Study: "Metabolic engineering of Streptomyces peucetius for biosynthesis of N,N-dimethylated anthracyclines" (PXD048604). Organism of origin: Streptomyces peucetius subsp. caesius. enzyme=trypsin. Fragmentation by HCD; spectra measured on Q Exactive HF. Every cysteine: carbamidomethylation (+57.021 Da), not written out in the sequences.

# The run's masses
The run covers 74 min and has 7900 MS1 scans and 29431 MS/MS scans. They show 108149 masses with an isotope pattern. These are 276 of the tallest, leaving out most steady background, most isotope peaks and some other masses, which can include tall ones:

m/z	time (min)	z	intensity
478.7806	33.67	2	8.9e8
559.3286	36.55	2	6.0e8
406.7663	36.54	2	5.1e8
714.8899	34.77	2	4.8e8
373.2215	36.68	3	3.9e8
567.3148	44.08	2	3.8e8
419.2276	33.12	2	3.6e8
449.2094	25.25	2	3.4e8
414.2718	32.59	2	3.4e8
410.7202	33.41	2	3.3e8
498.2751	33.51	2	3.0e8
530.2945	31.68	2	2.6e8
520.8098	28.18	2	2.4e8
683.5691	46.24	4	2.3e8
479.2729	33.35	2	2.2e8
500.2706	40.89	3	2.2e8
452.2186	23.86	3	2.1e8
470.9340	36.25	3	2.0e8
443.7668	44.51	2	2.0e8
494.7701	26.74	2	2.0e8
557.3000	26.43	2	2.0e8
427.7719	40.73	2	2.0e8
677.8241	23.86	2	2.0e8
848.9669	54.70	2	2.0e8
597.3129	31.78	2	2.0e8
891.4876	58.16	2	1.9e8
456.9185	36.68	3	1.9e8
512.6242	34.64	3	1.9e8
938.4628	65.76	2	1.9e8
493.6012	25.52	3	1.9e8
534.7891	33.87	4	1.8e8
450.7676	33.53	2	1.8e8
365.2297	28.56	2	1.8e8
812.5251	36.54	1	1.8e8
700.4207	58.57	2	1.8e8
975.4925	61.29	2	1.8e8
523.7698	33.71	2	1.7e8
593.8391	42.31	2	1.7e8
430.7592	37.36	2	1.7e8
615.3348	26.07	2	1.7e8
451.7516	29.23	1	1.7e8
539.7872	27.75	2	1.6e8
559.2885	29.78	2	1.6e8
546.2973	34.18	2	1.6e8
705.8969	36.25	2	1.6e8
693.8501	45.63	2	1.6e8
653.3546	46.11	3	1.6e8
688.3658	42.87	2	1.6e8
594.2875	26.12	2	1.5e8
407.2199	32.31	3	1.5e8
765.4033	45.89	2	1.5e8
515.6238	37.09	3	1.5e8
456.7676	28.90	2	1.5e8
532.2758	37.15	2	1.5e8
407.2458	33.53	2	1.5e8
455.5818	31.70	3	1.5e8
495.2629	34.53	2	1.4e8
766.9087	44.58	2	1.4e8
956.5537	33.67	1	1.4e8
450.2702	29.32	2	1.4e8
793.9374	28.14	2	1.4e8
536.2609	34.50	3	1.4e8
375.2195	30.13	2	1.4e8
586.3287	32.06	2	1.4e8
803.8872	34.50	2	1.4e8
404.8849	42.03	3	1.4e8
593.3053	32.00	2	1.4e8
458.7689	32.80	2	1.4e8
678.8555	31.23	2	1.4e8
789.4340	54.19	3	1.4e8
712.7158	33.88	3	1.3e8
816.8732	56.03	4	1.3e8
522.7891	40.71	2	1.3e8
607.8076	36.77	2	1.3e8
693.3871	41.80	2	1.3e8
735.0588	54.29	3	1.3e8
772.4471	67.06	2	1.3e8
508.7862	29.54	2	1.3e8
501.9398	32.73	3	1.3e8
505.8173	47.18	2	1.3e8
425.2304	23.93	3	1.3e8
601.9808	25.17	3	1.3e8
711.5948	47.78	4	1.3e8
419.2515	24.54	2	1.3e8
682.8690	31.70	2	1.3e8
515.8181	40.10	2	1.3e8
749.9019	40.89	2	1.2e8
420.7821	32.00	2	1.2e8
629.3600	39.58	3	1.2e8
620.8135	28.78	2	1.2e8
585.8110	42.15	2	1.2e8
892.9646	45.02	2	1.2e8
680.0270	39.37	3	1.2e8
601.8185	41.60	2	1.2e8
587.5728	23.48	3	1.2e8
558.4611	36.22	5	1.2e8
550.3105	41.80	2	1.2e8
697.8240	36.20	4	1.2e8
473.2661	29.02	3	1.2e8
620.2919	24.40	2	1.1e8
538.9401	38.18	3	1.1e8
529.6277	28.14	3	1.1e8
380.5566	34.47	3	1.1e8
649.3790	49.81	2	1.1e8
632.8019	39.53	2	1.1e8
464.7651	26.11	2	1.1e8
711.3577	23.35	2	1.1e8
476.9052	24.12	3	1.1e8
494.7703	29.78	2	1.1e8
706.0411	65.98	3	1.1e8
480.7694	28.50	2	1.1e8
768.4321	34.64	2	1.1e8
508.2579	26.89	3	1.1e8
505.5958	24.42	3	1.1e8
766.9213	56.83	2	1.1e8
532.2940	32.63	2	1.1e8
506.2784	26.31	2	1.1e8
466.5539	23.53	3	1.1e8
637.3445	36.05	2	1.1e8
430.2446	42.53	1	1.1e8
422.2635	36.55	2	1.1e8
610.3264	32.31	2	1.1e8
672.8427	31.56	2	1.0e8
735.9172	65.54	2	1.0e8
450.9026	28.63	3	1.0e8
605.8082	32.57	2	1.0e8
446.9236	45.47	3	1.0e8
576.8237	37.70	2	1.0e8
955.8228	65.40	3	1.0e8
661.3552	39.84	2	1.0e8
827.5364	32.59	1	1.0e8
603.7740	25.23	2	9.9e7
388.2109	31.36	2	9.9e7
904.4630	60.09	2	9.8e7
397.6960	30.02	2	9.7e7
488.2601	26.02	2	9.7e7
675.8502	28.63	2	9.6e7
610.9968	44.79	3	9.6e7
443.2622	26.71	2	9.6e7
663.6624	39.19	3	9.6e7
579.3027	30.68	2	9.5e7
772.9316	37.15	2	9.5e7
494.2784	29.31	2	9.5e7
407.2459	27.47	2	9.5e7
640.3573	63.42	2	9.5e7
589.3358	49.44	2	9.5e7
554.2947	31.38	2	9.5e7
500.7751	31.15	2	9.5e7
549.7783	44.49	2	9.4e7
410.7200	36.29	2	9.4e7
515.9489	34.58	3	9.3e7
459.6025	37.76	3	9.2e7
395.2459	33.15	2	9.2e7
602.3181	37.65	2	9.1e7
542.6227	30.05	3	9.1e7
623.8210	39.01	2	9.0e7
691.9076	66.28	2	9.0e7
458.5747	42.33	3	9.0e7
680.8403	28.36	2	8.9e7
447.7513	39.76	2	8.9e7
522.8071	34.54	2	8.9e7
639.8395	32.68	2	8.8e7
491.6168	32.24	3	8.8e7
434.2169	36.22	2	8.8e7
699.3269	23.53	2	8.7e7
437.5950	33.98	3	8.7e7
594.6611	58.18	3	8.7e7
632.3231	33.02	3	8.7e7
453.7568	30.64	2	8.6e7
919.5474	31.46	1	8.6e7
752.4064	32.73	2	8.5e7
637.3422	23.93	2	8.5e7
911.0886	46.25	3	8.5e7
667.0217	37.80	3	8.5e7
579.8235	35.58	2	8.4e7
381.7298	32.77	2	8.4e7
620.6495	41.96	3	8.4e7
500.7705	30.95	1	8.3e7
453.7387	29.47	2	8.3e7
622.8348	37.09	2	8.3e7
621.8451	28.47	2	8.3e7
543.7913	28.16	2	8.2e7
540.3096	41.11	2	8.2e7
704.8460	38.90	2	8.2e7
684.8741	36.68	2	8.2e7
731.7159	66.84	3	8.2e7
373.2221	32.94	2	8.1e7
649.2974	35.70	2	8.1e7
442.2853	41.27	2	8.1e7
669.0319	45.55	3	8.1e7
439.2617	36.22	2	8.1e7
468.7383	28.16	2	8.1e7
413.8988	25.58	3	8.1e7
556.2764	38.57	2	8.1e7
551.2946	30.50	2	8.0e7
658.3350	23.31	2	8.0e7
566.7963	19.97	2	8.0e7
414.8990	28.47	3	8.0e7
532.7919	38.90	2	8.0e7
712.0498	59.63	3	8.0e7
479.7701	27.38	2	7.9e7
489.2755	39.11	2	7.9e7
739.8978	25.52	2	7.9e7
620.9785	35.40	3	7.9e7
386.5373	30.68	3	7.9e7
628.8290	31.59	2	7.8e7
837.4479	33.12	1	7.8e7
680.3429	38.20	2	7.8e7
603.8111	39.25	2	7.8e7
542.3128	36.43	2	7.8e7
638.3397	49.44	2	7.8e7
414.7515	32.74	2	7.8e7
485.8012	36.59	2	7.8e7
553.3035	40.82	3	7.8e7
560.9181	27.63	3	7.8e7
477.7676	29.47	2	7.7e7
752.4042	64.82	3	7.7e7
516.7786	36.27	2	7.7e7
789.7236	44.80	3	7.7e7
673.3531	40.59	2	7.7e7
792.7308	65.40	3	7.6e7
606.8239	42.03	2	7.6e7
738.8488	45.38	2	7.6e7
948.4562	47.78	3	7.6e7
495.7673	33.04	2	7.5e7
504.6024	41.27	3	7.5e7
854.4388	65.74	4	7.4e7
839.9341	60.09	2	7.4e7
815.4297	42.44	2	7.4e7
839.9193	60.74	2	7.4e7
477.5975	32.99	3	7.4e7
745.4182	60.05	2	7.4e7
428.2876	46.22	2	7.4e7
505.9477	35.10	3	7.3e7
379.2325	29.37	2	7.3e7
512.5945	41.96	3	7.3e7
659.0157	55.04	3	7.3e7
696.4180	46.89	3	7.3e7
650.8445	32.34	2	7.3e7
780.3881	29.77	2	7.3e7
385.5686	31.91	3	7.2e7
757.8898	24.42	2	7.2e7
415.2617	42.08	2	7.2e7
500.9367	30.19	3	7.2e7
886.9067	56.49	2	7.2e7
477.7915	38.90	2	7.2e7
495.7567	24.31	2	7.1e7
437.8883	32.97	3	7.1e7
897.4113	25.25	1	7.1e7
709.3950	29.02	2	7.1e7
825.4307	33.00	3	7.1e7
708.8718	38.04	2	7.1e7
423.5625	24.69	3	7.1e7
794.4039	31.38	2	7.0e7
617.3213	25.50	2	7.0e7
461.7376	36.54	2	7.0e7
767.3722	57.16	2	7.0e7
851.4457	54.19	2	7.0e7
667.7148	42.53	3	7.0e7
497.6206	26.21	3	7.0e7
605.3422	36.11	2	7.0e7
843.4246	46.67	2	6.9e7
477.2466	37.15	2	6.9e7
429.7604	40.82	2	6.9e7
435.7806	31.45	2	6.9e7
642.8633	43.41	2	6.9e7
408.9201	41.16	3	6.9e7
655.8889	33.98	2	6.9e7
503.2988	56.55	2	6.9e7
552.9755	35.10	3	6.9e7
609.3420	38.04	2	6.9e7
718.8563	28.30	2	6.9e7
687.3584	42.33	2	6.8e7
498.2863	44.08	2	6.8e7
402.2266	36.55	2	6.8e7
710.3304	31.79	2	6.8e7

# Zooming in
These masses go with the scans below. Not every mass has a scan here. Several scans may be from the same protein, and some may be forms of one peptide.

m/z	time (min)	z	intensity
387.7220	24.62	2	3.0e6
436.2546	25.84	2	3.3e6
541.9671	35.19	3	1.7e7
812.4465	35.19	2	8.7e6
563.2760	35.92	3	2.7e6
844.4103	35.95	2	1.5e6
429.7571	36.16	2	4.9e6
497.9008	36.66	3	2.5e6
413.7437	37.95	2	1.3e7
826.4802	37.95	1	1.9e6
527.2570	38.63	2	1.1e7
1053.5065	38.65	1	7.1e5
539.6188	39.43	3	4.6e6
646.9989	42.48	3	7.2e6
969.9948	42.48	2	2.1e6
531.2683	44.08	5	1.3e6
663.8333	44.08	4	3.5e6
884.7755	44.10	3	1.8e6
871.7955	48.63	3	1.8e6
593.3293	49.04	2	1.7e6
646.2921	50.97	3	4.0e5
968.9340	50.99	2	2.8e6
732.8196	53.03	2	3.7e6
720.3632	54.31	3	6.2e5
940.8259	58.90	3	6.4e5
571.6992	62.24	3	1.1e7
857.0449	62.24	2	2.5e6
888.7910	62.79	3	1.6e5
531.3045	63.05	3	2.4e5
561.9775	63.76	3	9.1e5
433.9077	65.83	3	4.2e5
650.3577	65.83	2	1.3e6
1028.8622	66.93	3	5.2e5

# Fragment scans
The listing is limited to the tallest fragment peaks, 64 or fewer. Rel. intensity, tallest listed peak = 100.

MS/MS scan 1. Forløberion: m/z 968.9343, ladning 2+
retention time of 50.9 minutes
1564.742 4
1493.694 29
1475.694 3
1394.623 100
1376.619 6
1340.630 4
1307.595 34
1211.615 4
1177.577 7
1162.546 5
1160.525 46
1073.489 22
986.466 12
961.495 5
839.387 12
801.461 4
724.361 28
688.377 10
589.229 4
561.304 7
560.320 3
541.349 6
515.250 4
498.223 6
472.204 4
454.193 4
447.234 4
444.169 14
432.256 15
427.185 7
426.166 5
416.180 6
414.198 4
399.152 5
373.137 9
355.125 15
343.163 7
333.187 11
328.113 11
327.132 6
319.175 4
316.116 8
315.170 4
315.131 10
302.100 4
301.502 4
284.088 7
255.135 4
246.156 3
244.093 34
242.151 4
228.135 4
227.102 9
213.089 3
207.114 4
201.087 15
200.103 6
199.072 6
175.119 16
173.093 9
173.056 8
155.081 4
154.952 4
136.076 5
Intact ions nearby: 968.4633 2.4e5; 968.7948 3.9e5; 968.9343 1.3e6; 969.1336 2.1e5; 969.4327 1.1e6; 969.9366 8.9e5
What each peak is: 175.119 (y1), 246.156 (y2), 333.187 (y3), 432.256 (y4), 561.304 (y5), 724.361 (y6), 839.387 (y7), 986.466 (y8), 1073.489 (y9), 1160.525 (y10), 1307.595 (y11), 1394.623 (y12), 1493.694 (y13), 1564.742 (y14), 201.087 (b2), 316.116 (b3), 373.137 (b4), 444.169 (b5), 1376.619 (y12-H2O), 1475.694 (y13-H2O), 355.125 (b4-H2O), 426.166 (b5-H2O), 173.093 (a2), 416.180 (a5), 173.056 (DG internal), 228.135 (GAV internal), 244.093 (DGA internal), 284.088 (EDG-H2O internal), 302.100 (EDG internal), 343.163 (DGAV internal), 136.076 (immonium Y)
Proposed peptide: AEDGAVSFSSFDYEVSAR
Probability: 99%
Likely co-fragmented peptide: KDFAPDAQLQQYGTYSECLGALQSGR/3 at m/z 968.46, with 319.175 (y3), 447.234 (y4), 560.320 (y5), 688.377 (y7), 801.461 (y8), 961.495 (y9), 1340.630 (y12)

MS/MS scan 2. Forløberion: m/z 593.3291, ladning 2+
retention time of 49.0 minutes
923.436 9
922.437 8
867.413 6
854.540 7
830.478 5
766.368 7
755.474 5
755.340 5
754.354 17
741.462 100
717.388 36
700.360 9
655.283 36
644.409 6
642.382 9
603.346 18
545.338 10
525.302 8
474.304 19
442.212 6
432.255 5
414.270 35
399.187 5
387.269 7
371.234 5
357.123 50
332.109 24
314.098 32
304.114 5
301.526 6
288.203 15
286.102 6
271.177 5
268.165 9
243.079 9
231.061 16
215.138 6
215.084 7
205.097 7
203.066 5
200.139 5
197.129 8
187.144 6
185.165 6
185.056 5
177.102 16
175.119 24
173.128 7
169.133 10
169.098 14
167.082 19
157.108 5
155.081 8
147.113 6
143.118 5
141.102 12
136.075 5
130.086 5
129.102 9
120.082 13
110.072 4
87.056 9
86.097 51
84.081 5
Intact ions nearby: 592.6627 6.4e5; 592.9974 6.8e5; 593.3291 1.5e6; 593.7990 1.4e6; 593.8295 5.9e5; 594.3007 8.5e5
What each peak is: 175.119 (y1), 432.255 (y4), 545.338 (y5), 644.409 (y6), 741.462 (y7), 371.234 (y7++), 854.540 (y8), 231.061 (b2), 332.109 (b3), 157.108 (y1-H2O), 314.098 (b3-H2O), 203.066 (a2), 304.114 (a3), 86.097 (immonium L/I)
Proposed peptide: DDTLPVLTGVR
Probability: 99%

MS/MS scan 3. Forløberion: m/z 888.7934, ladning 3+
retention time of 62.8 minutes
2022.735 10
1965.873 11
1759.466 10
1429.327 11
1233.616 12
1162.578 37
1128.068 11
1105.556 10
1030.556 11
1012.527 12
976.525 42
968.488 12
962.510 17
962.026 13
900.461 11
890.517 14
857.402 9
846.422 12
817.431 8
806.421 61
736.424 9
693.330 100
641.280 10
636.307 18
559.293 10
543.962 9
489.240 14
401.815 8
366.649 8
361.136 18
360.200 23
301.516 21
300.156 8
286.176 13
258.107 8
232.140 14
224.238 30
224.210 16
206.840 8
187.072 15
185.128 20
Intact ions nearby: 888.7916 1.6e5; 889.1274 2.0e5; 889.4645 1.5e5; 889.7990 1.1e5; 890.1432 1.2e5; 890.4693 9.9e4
What each peak is: 232.140 (y2), 360.200 (y4), 489.240 (y5), 636.307 (y6), 693.330 (y7), 806.421 (y8), 976.525 (y10), 1105.556 (y11), 1162.578 (y12), 1233.616 (y13), 185.128 (b2), 286.176 (b3), 846.422 (b9), 1030.556 (b11), 1012.527 (b11-H2O), 187.072 (GE internal), 258.107 (AGE internal), 300.156 (EGL internal), 361.136 (TSGD internal)
Proposed peptide: ALTSGDTVTLALSGSGAGEGLIGFEGAGR
Probability: 99%

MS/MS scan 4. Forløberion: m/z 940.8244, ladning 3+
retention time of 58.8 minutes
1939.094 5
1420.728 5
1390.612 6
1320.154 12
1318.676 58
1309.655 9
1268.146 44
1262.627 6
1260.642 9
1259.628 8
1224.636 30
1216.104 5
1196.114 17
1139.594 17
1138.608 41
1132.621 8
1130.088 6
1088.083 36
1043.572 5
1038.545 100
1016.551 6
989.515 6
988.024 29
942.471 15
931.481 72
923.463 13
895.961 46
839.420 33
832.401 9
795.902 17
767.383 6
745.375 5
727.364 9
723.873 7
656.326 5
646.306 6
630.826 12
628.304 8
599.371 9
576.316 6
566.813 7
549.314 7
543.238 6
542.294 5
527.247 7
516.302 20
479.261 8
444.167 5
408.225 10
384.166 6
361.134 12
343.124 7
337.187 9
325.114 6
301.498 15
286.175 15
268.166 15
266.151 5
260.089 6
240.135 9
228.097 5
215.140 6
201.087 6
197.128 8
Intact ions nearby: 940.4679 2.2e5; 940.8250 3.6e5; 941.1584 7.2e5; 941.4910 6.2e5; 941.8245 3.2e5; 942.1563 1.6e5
Compared with scan 3, the neutral mass is about 156.09 Da heavier. Recurring here: that scan's b3. Moved by the same mass: scan 3's y4 to 516.302 (y5 here), y10 to 1132.621 (y11 here), y12 to 1318.676 (y13 here).
What each peak is: 516.302 (y5), 1132.621 (y11), 566.813 (y11++), 1318.676 (y13), 723.873 (y15++), 767.383 (y16++), 795.902 (y17++), 839.420 (y18++), 895.961 (y19++), 931.481 (y20++), 988.024 (y21++), 1038.545 (y22++), 1088.083 (y23++), 1138.608 (y24++), 1196.114 (y25++), 1224.636 (y26++), 1268.146 (y27++), 286.175 (b3), 646.306 (b7), 745.375 (b8), 832.401 (y8-NH3), 1130.088 (y24-NH3++), 1216.104 (y26-NH3++), 1259.628 (y27-NH3++), 1309.655 (y28-H2O++), 268.166 (b3-H2O), 527.247 (b6-H2O), 727.364 (b8-H2O), 197.128 (LT-H2O internal), 215.140 (LT internal), 260.089 (SGD internal), 361.134 (TSGD internal)
Proposed peptide: ALTSGDTVTLALSGSGAGEGLIGFEGAGRR
Probability: 99%

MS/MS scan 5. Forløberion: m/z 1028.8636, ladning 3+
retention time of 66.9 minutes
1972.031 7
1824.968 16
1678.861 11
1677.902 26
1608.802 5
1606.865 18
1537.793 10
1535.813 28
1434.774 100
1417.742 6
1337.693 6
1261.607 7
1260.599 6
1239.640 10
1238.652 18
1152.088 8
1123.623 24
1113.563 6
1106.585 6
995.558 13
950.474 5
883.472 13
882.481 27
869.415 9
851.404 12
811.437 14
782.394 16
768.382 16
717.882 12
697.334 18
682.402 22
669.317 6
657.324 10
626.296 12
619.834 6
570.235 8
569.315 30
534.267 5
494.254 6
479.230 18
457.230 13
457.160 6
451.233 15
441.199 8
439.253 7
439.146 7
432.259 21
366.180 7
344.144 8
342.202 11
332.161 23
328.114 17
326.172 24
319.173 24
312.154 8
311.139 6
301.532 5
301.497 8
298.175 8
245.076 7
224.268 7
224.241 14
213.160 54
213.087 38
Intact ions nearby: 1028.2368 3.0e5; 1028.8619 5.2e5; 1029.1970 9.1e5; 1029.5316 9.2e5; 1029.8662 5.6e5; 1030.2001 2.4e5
What each peak is: 319.173 (y3), 432.259 (y4), 569.315 (y5), 682.402 (y6), 811.437 (y7), 882.481 (y8), 995.558 (y9), 1123.623 (y10), 1238.652 (y11), 619.834 (y11++), 1337.693 (y12), 1434.774 (y13), 717.882 (y13++), 1535.813 (y14), 1606.865 (y15), 1677.902 (y16), 1824.968 (y17), 1972.031 (y18), 1152.088 (y21++), 213.160 (b2), 342.202 (b3), 457.230 (b4), 669.317 (b6), 782.394 (b7), 950.474 (b9), 1113.563 (b10), 1260.599 (b11), 1106.585 (y10-NH3), 1417.742 (y13-NH3), 213.087 (DP internal), 245.076 (ED internal), 298.175 (TPV internal), 311.139 (YF internal), 312.154 (PVD internal), 326.172 (PDL internal), 328.114 (DPD internal), 332.161 (PAY internal), 344.144 (VED internal), 366.180 (FFA internal), 441.199 (VEDP internal), 451.233 (AELH internal), 457.160 (EDPD internal), 479.230 (PAYF internal), 626.296 (PAYFF internal), 657.324 (PDLPAY internal), 697.334 (PAYFFA internal), 1261.607 (b11 M+1)
Proposed peptide: LVEDPDLPAYFFAATPVDQLAELHLGSR
Probability: 99%

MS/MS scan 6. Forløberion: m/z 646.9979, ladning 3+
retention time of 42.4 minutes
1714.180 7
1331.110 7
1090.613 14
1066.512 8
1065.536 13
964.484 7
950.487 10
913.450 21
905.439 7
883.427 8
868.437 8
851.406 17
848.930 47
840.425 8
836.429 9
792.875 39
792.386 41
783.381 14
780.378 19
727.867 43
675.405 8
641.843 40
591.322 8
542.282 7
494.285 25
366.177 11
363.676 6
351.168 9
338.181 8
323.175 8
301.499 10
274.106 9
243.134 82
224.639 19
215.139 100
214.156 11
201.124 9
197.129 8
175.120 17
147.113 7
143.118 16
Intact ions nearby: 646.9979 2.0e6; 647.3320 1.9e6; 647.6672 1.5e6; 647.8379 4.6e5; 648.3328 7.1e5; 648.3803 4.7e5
What each peak is: 175.120 (y1), 338.181 (y2), 494.285 (y3), 868.437 (y7), 591.322 (y10++), 641.843 (y11++), 727.867 (y13++), 792.386 (y14++), 848.930 (y15++), 913.450 (y16++), 243.134 (b2), 542.282 (b5), 851.406 (y7-NH3), 964.484 (y8-NH3), 1065.536 (y9-NH3), 783.381 (y14-H2O++), 840.425 (y15-NH3++), 215.139 (a2), 201.124 (TV internal), 274.106 (GDT internal)
Proposed peptide: IEIEGDTVTLASTDRYR
Probability: 99%

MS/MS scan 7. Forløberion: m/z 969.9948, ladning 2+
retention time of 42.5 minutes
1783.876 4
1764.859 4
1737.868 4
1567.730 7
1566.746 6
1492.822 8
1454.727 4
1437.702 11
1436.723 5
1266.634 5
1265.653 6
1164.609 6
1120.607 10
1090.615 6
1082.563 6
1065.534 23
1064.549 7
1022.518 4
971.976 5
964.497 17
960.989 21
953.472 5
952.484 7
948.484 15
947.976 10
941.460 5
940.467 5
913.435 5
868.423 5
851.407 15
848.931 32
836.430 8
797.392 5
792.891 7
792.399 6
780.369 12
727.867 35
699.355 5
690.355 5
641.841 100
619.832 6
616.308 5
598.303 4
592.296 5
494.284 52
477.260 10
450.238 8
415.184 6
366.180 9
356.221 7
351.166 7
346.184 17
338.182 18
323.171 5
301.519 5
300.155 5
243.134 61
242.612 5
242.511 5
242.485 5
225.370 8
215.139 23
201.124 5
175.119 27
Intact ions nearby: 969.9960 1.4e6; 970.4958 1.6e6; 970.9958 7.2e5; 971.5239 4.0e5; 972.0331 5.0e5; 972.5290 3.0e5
The same neutral mass as scan 6, at another charge and at about the same time. The peaks in common include scan 6's b2, y1, y2, y3, y7, y11++, y13++ and y15++.
What each peak is: 175.119 (y1), 338.182 (y2), 494.284 (y3), 797.392 (y6), 868.423 (y7), 1082.563 (y9), 641.841 (y11++), 699.355 (y12++), 1454.727 (y13), 727.867 (y13++), 848.931 (y15++), 243.134 (b2), 356.221 (b3), 1764.859 (b16), 477.260 (y3-NH3), 780.369 (y6-NH3), 851.407 (y7-NH3), 1064.549 (y9-H2O), 1065.534 (y9-NH3), 1164.609 (y10-NH3), 1265.653 (y11-NH3), 690.355 (y12-H2O++), 1436.723 (y13-H2O), 1437.702 (y13-NH3), 1566.746 (y14-NH3), 940.467 (b9-H2O), 792.891 (b15-NH3++), 215.139 (a2), 960.989 (precursor-H2O++), 201.124 (TV internal), 300.155 (IEG internal), 415.184 (IEGD internal)
Proposed peptide: IEIEGDTVTLASTDRYR
Probability: 99%

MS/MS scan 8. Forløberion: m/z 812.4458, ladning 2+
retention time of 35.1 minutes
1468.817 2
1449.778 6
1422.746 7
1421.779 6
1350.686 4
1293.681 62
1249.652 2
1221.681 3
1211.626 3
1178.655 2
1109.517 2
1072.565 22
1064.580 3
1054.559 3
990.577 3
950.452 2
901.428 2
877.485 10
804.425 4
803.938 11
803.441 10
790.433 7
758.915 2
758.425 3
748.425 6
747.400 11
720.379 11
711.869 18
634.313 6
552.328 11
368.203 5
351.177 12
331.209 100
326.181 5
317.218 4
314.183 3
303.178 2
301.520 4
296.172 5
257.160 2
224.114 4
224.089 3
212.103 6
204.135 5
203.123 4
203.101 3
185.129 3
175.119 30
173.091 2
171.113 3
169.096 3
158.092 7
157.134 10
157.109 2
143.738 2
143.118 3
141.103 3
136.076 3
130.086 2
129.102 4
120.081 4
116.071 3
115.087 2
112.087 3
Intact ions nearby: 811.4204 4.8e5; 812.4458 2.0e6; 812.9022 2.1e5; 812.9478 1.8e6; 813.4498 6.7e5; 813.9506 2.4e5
What each peak is: 175.119 (y1), 331.209 (y3), 634.313 (y6), 747.400 (y7), 1072.565 (y10), 720.379 (y13++), 185.129 (b2), 552.328 (b5), 877.485 (b8), 990.577 (b9), 1178.655 (b11), 1293.681 (b12), 1350.686 (b13), 1449.778 (b14), 157.109 (y1-H2O), 158.092 (y1-NH3), 257.160 (y2-NH3), 314.183 (y3-NH3), 1054.559 (y10-H2O), 1211.626 (y11-NH3), 1422.746 (y13-NH3), 711.869 (y13-NH3++), 157.134 (a2), 1421.779 (a14), 803.441 (precursor-H2O++), 803.938 (precursor-NH3++), 212.103 (PN internal), 368.203 (PNR internal), 112.087 (immonium R-NH3)
Proposed peptide: ALPNRPVEISTDGVR
Probability: 99%

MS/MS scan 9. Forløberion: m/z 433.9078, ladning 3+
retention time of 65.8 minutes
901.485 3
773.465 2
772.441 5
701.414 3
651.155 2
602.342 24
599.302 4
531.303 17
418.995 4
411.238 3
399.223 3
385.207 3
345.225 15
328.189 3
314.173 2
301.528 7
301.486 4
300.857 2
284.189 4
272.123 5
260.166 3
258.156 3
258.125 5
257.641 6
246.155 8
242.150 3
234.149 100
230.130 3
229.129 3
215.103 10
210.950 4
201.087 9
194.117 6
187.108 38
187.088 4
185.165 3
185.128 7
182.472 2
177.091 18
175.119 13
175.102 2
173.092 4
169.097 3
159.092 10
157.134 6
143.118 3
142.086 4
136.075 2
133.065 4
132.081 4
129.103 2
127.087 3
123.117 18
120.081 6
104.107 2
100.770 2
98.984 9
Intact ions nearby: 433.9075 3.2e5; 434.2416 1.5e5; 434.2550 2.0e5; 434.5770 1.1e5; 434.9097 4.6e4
What each peak is: 175.119 (y1), 246.155 (y2), 345.225 (y3), 531.303 (y4), 602.342 (y5), 701.414 (y6), 772.441 (y7), 901.485 (y8), 215.103 (b2), 328.189 (b3), 399.223 (b4), 599.302 (b6), 229.129 (y2-NH3), 257.641 (y4-NH3++), 187.108 (a2), 242.150 (AVA internal), 272.123 (AEA internal), 314.173 (LAE internal), 385.207 (LAEA internal), 159.092 (immonium W)
Proposed peptide: DVLAEAVAWVAR
Probability: 99%

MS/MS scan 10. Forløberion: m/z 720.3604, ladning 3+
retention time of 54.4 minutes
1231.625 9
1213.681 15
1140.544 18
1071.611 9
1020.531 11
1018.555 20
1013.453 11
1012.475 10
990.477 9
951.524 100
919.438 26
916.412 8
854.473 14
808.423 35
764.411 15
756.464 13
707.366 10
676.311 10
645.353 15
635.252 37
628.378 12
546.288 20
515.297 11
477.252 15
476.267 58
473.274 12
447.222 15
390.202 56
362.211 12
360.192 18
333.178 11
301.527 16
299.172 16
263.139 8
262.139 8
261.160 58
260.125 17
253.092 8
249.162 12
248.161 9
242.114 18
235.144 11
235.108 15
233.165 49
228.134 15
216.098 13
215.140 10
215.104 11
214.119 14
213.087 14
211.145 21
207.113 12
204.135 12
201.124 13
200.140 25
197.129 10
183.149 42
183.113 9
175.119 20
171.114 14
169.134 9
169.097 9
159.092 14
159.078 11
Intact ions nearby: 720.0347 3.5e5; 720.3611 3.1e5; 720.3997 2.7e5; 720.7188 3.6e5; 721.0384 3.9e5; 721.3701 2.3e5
What each peak is: 204.135 (y2), 477.252 (y4), 707.366 (y6), 919.438 (y8), 990.477 (y9), 1231.625 (y12), 159.078 (b2), 260.125 (b3), 242.114 (b3-H2O)
Proposed peptide: TGTLFAAEHAGIAPDVMCLGK
Probability: 90%

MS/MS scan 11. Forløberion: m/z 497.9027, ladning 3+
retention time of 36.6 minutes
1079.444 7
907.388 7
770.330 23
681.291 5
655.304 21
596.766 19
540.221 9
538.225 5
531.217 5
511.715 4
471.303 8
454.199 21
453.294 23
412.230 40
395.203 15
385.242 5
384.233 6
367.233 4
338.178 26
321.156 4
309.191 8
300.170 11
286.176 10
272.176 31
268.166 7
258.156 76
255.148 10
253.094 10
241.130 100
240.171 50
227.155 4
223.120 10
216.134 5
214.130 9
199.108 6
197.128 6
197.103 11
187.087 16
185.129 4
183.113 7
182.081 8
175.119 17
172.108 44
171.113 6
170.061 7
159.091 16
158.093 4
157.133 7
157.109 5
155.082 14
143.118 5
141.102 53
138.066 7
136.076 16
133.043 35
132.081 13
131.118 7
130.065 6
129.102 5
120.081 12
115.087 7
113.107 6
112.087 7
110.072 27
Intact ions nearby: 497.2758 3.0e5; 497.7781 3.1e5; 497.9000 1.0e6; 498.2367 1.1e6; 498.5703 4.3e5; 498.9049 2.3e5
What each peak is: 175.119 (y1), 338.178 (y2), 655.304 (y5), 770.330 (y6), 907.388 (y7), 454.199 (y7++), 511.715 (y8++), 1079.444 (y9), 540.221 (y9++), 596.766 (y10++), 300.170 (b2), 157.109 (y1-H2O), 158.093 (y1-NH3), 321.156 (y2-NH3), 531.217 (y9-H2O++), 681.291 (y11-NH3++), 272.176 (a2), 110.072 (immonium H), 112.087 (immonium R-NH3), 136.076 (immonium Y), 159.091 (immonium W)
Proposed peptide: LWLGDHDSTEYR
Probability: 99%

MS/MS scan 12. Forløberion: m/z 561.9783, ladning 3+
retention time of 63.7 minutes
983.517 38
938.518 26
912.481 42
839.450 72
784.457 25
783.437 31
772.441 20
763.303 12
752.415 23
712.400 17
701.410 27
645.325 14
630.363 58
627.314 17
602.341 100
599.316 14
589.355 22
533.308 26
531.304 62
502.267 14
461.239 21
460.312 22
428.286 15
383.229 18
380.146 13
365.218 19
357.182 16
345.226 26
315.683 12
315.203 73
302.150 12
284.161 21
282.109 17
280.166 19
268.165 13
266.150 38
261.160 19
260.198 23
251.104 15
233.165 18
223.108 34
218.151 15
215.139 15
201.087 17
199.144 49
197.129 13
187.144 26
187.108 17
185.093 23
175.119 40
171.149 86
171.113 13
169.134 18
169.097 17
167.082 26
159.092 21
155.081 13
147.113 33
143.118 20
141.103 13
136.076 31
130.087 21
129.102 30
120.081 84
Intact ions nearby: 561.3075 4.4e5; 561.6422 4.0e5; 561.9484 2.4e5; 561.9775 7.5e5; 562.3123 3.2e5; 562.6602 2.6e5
Compared with scan 9, the neutral mass is about 384.21 Da heavier. Recurring here: scan 9's y1, y3, y4, y5, y6 and y7. Shifted by that mass: scan 9's b2 to 599.316 (b5 here), b3 to 712.400 (b6 here), b4 to 783.437 (b7 here), b6 to 983.517 (b9 here).
What each peak is: 175.119 (y1), 345.226 (y3), 531.304 (y4), 602.341 (y5), 701.410 (y6), 772.441 (y7), 599.316 (b5), 712.400 (b6), 783.437 (b7), 912.481 (b8), 983.517 (b9), 159.092 (immonium W)
Proposed peptide: VERDVLAEAVAWVAR
Probability: 99%

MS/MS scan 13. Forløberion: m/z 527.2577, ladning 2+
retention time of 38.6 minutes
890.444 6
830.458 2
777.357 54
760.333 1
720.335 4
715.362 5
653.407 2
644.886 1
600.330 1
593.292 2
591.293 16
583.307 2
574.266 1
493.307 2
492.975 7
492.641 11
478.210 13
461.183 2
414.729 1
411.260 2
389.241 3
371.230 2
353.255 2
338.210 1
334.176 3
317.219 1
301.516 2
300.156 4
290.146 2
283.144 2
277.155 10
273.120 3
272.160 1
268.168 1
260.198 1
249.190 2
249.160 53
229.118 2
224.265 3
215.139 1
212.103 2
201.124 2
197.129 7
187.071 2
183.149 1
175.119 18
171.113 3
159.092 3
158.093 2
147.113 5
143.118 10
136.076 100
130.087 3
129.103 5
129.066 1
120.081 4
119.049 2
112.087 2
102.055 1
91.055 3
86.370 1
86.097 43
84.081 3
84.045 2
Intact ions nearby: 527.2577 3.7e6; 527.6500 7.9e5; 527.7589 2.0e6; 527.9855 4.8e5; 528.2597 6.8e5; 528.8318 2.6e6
What each peak is: 175.119 (y1), 290.146 (y2), 478.210 (y4), 591.293 (y5), 720.335 (y6), 777.357 (y7), 890.444 (y8), 277.155 (b2), 334.176 (b3), 158.093 (y1-NH3), 273.120 (y2-NH3), 461.183 (y4-NH3), 574.266 (y5-NH3), 760.333 (y7-NH3), 249.160 (a2), 143.118 (LG-CO internal), 171.113 (LG internal), 187.071 (GE internal), 300.156 (LGE internal), 84.045 (immonium E-H2O), 86.097 (immonium L/I), 102.055 (immonium E), 112.087 (immonium R-NH3), 136.076 (immonium Y)
Proposed peptide: YLGELGMDR
Probability: 99%

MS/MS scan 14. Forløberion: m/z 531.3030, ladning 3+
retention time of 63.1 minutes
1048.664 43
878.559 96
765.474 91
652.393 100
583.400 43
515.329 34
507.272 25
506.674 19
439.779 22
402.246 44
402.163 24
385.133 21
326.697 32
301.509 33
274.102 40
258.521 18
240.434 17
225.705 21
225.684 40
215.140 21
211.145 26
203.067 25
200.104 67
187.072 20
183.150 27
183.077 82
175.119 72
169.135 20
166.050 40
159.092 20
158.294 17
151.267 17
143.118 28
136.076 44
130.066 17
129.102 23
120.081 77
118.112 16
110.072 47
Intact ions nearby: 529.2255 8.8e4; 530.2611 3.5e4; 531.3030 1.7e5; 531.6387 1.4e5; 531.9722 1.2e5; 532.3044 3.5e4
What each peak is: 175.119 (y1), 402.246 (y3), 515.329 (y4), 652.393 (y5), 326.697 (y5++), 765.474 (y6), 878.559 (y7), 439.779 (y7++), 1048.664 (y9), 200.104 (b2), 402.163 (b4), 183.077 (b2-NH3), 385.133 (b4-NH3), 187.072 (DA internal), 203.067 (SD internal), 274.102 (SDA internal), 110.072 (immonium H)
Proposed peptide: AQSDAAGILIHLLNR
Probability: 99%

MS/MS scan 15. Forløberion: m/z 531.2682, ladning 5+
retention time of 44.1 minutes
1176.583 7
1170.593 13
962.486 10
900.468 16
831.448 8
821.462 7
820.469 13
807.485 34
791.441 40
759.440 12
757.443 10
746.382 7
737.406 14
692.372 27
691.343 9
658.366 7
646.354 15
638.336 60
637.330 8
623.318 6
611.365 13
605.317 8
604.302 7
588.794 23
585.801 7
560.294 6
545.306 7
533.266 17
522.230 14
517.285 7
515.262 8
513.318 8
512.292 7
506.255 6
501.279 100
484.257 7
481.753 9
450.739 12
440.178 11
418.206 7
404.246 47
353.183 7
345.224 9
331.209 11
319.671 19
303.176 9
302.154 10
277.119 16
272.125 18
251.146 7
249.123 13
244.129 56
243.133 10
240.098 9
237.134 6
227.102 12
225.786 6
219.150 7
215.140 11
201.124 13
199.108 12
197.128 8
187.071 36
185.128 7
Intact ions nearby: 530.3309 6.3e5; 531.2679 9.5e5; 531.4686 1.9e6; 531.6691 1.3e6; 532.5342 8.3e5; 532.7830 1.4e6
What each peak is: 303.176 (y2), 501.279 (y4), 251.146 (y4++), 638.336 (y5), 319.671 (y5++), 737.406 (y6), 900.468 (y7), 450.739 (y7++), 515.262 (y8++), 1176.583 (y9), 588.794 (y9++), 746.382 (y18+++), 484.257 (y4-NH3), 506.255 (y8-H2O++)
Proposed peptide: GTGEAPELHKEDLVFEYVHPTQR
Probability: 90%
Likely co-fragmented peptide: MGILLTEGAR/2 at m/z 530.80, with 302.154 (b3), 533.266 (y5), 646.354 (y6), 759.440 (y7)

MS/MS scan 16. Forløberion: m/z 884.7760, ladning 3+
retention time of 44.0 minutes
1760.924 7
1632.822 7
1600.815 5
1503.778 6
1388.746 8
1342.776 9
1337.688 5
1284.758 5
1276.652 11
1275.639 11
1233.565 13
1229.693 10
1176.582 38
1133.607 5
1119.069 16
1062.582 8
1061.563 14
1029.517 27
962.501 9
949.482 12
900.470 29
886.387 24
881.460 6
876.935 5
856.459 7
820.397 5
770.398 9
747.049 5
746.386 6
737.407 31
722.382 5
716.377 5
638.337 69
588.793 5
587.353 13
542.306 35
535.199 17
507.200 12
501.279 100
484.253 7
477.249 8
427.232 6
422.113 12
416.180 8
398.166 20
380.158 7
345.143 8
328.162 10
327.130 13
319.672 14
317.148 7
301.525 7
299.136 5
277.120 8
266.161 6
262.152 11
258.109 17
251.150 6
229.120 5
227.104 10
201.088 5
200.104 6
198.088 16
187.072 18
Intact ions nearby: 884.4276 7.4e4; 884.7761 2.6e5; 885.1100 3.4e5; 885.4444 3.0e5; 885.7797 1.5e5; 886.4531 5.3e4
Same neutral mass as scan 15, at another charge and at about the same time. The peaks in common include that scan's y4, y5, y5++, y6, y7, y9 and y9++.
What each peak is: 501.279 (y4), 638.337 (y5), 319.672 (y5++), 737.407 (y6), 900.470 (y7), 1029.517 (y8), 1176.582 (y9), 588.793 (y9++), 1275.639 (y10), 1388.746 (y11), 1503.778 (y12), 1632.822 (y13), 1760.924 (y14), 949.482 (y15++), 1119.069 (y18++), 345.143 (b4), 416.180 (b5), 876.935 (b16++), 484.253 (y4-NH3), 198.088 (b3-H2O), 327.130 (b4-H2O), 398.166 (b5-H2O), 317.148 (a4), 187.072 (GE internal), 201.088 (EA internal), 227.104 (PE internal), 229.120 (DL internal), 251.150 (LH internal), 258.109 (GEA internal), 266.161 (HK internal), 277.120 (FE internal), 477.249 (PELH internal), 1276.652 (y10 M+1)
Proposed peptide: GTGEAPELHKEDLVFEYVHPTQR
Probability: 99%

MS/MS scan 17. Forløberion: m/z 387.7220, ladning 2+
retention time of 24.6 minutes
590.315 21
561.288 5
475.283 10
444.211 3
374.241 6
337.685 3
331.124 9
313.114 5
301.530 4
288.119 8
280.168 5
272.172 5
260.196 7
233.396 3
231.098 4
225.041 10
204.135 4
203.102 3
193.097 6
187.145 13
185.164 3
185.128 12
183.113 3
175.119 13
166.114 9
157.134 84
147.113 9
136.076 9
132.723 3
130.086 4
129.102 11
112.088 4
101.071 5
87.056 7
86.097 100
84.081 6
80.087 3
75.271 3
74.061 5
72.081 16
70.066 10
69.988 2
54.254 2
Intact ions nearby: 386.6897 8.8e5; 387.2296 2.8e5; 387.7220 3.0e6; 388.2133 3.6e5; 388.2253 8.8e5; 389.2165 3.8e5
What each peak is: 147.113 (y1), 260.196 (y2), 374.241 (y3), 475.283 (y4), 590.315 (y5), 185.128 (b2), 129.102 (y1-H2O), 130.086 (y1-NH3), 157.134 (a2), 313.114 (DTN-H2O internal), 331.124 (DTN internal), 444.211 (LDTN internal), 74.061 (immonium T), 84.081 (immonium K-NH3), 86.097 (immonium L/I), 87.056 (immonium N)
Proposed peptide: ALDTNLK
Probability: 99%

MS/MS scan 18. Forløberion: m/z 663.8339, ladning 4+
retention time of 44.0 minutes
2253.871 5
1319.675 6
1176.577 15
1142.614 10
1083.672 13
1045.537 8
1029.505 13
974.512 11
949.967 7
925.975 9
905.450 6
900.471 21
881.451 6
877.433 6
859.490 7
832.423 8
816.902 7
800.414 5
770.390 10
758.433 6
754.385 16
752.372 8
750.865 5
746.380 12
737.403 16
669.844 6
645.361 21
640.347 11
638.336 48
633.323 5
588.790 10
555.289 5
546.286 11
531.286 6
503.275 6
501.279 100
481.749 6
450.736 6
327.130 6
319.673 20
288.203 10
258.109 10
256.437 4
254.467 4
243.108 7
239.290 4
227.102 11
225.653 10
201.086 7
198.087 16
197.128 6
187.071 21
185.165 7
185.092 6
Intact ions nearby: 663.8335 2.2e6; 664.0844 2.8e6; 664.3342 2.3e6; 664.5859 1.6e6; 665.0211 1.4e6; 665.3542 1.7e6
Same neutral mass as scan 16, at another charge and at about the same time. Recurring here: that scan's y4, y5, y5++, y6, y7, y8, y9 and y9++.
What each peak is: 501.279 (y4), 638.336 (y5), 319.673 (y5++), 737.403 (y6), 900.471 (y7), 450.736 (y7++), 1029.505 (y8), 1176.577 (y9), 588.790 (y9++), 752.372 (y12++), 816.902 (y13++), 633.323 (y15+++), 746.380 (y18+++), 198.087 (b3-H2O), 327.130 (b4-H2O), 187.071 (GE internal), 201.086 (EA internal), 227.102 (PE internal), 258.109 (GEA internal)
Proposed peptide: GTGEAPELHKEDLVFEYVHPTQR
Probability: 90%

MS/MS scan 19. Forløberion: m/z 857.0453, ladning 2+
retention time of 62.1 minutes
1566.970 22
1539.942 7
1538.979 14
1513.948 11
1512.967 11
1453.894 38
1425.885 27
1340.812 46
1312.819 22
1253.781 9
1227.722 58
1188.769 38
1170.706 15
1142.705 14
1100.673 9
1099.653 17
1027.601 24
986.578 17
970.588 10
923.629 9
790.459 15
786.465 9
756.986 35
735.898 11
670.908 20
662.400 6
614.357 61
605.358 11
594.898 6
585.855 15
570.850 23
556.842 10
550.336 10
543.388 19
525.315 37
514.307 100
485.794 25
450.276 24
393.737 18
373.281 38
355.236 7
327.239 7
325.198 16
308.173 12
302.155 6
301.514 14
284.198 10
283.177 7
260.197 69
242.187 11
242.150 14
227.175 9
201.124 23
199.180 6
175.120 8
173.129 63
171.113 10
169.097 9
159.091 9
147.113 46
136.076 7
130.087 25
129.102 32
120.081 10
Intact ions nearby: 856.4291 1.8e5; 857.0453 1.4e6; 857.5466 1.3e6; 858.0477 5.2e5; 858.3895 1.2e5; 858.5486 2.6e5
What each peak is: 147.113 (y1), 260.197 (y2), 373.281 (y3), 543.388 (y5), 923.629 (y9), 1188.769 (y12), 1512.967 (y15), 756.986 (y15++), 201.124 (b2), 525.315 (b5), 790.459 (b8), 986.578 (b10), 550.336 (b11++), 1170.706 (b12), 585.855 (b12++), 1227.722 (b13), 1340.812 (b14), 670.908 (b14++), 1453.894 (b15), 1566.970 (b16), 129.102 (y1-H2O), 130.087 (y1-NH3), 242.187 (y2-H2O), 605.358 (b13-H2O++), 662.400 (b14-NH3++), 173.129 (a2), 1142.705 (a12), 1312.819 (a14), 1538.979 (a16), 169.097 (PA internal), 171.113 (GL internal), 199.180 (LL-CO internal), 227.175 (LL internal), 242.150 (LAG internal), 284.198 (VLA internal), 325.198 (PAR internal), 355.236 (LAGL internal)
Proposed peptide: SLPARPPAPVLAGLLLK
Probability: 99%

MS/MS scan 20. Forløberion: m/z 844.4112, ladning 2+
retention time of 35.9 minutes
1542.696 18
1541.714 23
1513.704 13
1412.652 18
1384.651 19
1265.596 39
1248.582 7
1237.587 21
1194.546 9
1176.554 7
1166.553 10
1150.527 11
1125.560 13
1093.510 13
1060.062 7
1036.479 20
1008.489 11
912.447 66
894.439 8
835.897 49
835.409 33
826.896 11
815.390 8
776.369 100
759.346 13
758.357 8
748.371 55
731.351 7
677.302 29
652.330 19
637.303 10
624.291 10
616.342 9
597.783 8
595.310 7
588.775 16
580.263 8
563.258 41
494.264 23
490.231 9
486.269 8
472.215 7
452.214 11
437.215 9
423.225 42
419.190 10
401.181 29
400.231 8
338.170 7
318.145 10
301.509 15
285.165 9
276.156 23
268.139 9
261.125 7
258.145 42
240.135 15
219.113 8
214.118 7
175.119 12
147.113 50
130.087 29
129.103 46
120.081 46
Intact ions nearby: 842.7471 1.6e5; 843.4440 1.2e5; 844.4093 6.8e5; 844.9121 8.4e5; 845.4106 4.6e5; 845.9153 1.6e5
What each peak is: 147.113 (y1), 276.156 (y2), 423.225 (y3), 494.264 (y4), 595.310 (y5), 652.330 (y6), 815.390 (y7), 912.447 (y8), 1125.560 (y10), 285.165 (b2), 563.258 (b4), 677.302 (b5), 776.369 (b6), 437.215 (b7++), 1036.479 (b8), 1093.510 (b9), 1194.546 (b10), 597.783 (b10++), 1265.596 (b11), 1412.652 (b12), 1541.714 (b13), 129.103 (y1-H2O), 130.087 (y1-NH3), 258.145 (y2-H2O), 894.439 (y8-H2O), 268.139 (b2-NH3), 758.357 (b6-H2O), 759.346 (b6-NH3), 1176.554 (b10-H2O), 588.775 (b10-H2O++), 1248.582 (b11-NH3), 624.291 (b11-H2O++), 748.371 (a6), 1008.489 (a8), 1166.553 (a10), 1513.704 (a13), 835.409 (precursor-H2O++), 835.897 (precursor-NH3++), 214.118 (NV internal), 219.113 (AF internal), 261.125 (PY internal), 318.145 (PYG internal), 419.190 (PYGT internal), 490.231 (PYGTA internal), 637.303 (PYGTAF internal), 120.081 (immonium F)
Proposed peptide: QRYDNVPYGTAFEK
Probability: 99%

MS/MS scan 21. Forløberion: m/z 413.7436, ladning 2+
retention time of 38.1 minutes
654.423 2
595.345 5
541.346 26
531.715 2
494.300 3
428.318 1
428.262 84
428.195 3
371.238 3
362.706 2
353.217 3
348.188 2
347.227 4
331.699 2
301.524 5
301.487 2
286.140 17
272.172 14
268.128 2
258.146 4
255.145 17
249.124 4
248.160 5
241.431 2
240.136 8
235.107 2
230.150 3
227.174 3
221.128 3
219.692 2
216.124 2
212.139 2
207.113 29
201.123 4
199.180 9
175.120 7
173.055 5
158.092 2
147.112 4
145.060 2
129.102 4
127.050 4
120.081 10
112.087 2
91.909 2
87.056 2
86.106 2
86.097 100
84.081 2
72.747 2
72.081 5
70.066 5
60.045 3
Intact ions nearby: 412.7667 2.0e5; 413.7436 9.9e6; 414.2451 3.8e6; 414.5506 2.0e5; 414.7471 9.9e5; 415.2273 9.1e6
What each peak is: 175.120 (y1), 272.172 (y2), 371.238 (y3), 428.262 (y4), 541.346 (y5), 654.423 (y6), 173.055 (b2), 286.140 (b3), 158.092 (y1-NH3), 255.145 (y2-NH3), 268.128 (b3-H2O), 145.060 (a2), 258.146 (a3), 199.180 (LL-CO internal), 227.174 (LL internal), 70.066 (immonium P), 72.081 (immonium V), 86.097 (immonium L/I), 112.087 (immonium R-NH3)
Proposed peptide: GDLLGVPR
Probability: 99%

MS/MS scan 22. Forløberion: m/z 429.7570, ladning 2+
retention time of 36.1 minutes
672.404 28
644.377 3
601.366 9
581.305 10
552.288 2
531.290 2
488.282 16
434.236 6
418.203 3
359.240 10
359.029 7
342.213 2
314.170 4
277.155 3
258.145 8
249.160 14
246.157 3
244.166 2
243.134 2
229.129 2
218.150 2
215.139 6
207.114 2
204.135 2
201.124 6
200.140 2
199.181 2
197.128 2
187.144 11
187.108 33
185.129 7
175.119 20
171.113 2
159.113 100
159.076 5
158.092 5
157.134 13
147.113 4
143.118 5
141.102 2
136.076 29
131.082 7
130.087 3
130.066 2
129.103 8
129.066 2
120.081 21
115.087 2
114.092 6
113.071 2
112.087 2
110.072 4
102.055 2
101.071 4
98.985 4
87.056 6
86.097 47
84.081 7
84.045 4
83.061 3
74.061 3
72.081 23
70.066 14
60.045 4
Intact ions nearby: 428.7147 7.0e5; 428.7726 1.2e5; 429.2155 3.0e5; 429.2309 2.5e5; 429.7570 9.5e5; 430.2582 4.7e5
What each peak is: 175.119 (y1), 246.157 (y2), 359.240 (y3), 488.282 (y4), 601.366 (y5), 672.404 (y6), 187.108 (b2), 258.145 (b3), 158.092 (y1-NH3), 229.129 (y2-NH3), 342.213 (y3-NH3), 60.045 (a1), 159.113 (a2), 143.118 (VA-CO internal), 157.134 (AL-CO internal), 171.113 (VA internal), 185.129 (AL internal), 215.139 (LE-CO internal), 243.134 (LE internal), 314.170 (ALE internal), 72.081 (immonium V), 84.045 (immonium E-H2O), 86.097 (immonium L/I), 102.055 (immonium E), 112.087 (immonium R-NH3)
Proposed peptide: SVALELAR
Probability: 99%

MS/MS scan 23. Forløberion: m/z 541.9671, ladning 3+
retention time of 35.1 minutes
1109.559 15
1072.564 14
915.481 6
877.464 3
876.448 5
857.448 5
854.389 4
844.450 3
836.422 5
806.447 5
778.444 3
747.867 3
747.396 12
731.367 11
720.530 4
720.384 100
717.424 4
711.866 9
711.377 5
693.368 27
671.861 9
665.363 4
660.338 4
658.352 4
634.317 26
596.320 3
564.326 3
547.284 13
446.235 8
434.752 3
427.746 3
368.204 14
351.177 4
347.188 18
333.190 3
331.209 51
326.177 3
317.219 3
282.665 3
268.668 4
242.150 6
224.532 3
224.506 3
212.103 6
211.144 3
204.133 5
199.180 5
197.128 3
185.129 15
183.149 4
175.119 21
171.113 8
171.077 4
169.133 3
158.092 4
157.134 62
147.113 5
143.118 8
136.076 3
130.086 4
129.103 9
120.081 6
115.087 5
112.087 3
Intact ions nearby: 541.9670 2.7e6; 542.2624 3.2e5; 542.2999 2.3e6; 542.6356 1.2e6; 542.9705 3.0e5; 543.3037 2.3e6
Same neutral mass as scan 8, at another charge and at about the same time. The peaks in common include that scan's b2, y1, y3, y6, y7, y10 and y13++.
What each peak is: 175.119 (y1), 331.209 (y3), 446.235 (y4), 547.284 (y5), 634.317 (y6), 747.396 (y7), 876.448 (y8), 1072.564 (y10), 671.861 (y12++), 720.384 (y13++), 185.129 (b2), 158.092 (y1-NH3), 711.377 (y13-H2O++), 711.866 (y13-NH3++), 157.134 (a2), 169.133 (PV-CO internal), 183.149 (LP-CO internal), 197.128 (PV internal), 211.144 (LP internal), 212.103 (PN internal), 368.204 (PNR internal), 564.326 (PNRPV internal), 693.368 (PNRPVE internal), 112.087 (immonium R-NH3)
Proposed peptide: ALPNRPVEISTDGVR
Probability: 99%

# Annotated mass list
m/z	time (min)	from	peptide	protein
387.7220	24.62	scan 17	ALDTNLK	-
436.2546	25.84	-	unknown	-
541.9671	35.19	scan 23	ALPNRPVEISTDGVR	dnaN
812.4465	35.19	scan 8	ALPNRPVEISTDGVR	dnaN
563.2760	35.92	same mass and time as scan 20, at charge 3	QRYDNVPYGTAFEK	-
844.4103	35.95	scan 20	QRYDNVPYGTAFEK	-
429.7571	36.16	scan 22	SVALELAR	-
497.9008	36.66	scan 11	LWLGDHDSTEYR	-
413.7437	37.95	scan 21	GDLLGVPR	-
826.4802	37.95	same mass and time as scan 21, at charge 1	GDLLGVPR	-
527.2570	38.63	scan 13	YLGELGMDR	-
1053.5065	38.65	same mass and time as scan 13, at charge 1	YLGELGMDR	-
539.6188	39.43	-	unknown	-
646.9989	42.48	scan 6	IEIEGDTVTLASTDRYR	dnaN
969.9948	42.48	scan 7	IEIEGDTVTLASTDRYR	dnaN
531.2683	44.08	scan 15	GTGEAPELHKEDLVFEYVHPTQR	-
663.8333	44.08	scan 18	GTGEAPELHKEDLVFEYVHPTQR	-
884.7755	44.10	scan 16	GTGEAPELHKEDLVFEYVHPTQR	-
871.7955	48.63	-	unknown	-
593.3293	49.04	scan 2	DDTLPVLTGVR	dnaN
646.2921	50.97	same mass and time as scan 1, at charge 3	AEDGAVSFSSFDYEVSAR	dnaN
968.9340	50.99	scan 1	AEDGAVSFSSFDYEVSAR	dnaN
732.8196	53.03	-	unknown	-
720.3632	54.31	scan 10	TGTLFAAEHAGIAPDVMCLGK	-
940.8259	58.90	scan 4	ALTSGDTVTLALSGSGAGEGLIGFEGAGRR	dnaN
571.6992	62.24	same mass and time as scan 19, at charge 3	SLPARPPAPVLAGLLLK	dnaN
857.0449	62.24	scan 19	SLPARPPAPVLAGLLLK	dnaN
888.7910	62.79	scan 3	ALTSGDTVTLALSGSGAGEGLIGFEGAGR	dnaN
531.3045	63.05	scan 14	AQSDAAGILIHLLNR	-
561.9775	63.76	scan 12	VERDVLAEAVAWVAR	dnaN
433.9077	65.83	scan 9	DVLAEAVAWVAR	dnaN
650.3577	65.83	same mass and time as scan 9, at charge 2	DVLAEAVAWVAR	dnaN
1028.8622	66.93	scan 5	LVEDPDLPAYFFAATPVDQLAELHLGSR	-

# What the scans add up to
- Scans 1, 2, 3, 4, 6, 7, 8, 9, 12, 19 and 23: 9 peptides of Beta sliding clamp (dnaN, A0ABY6IBE1). These scans cover residues 5-54, 80-94, 146-173 and 205-234 of its 376 residues.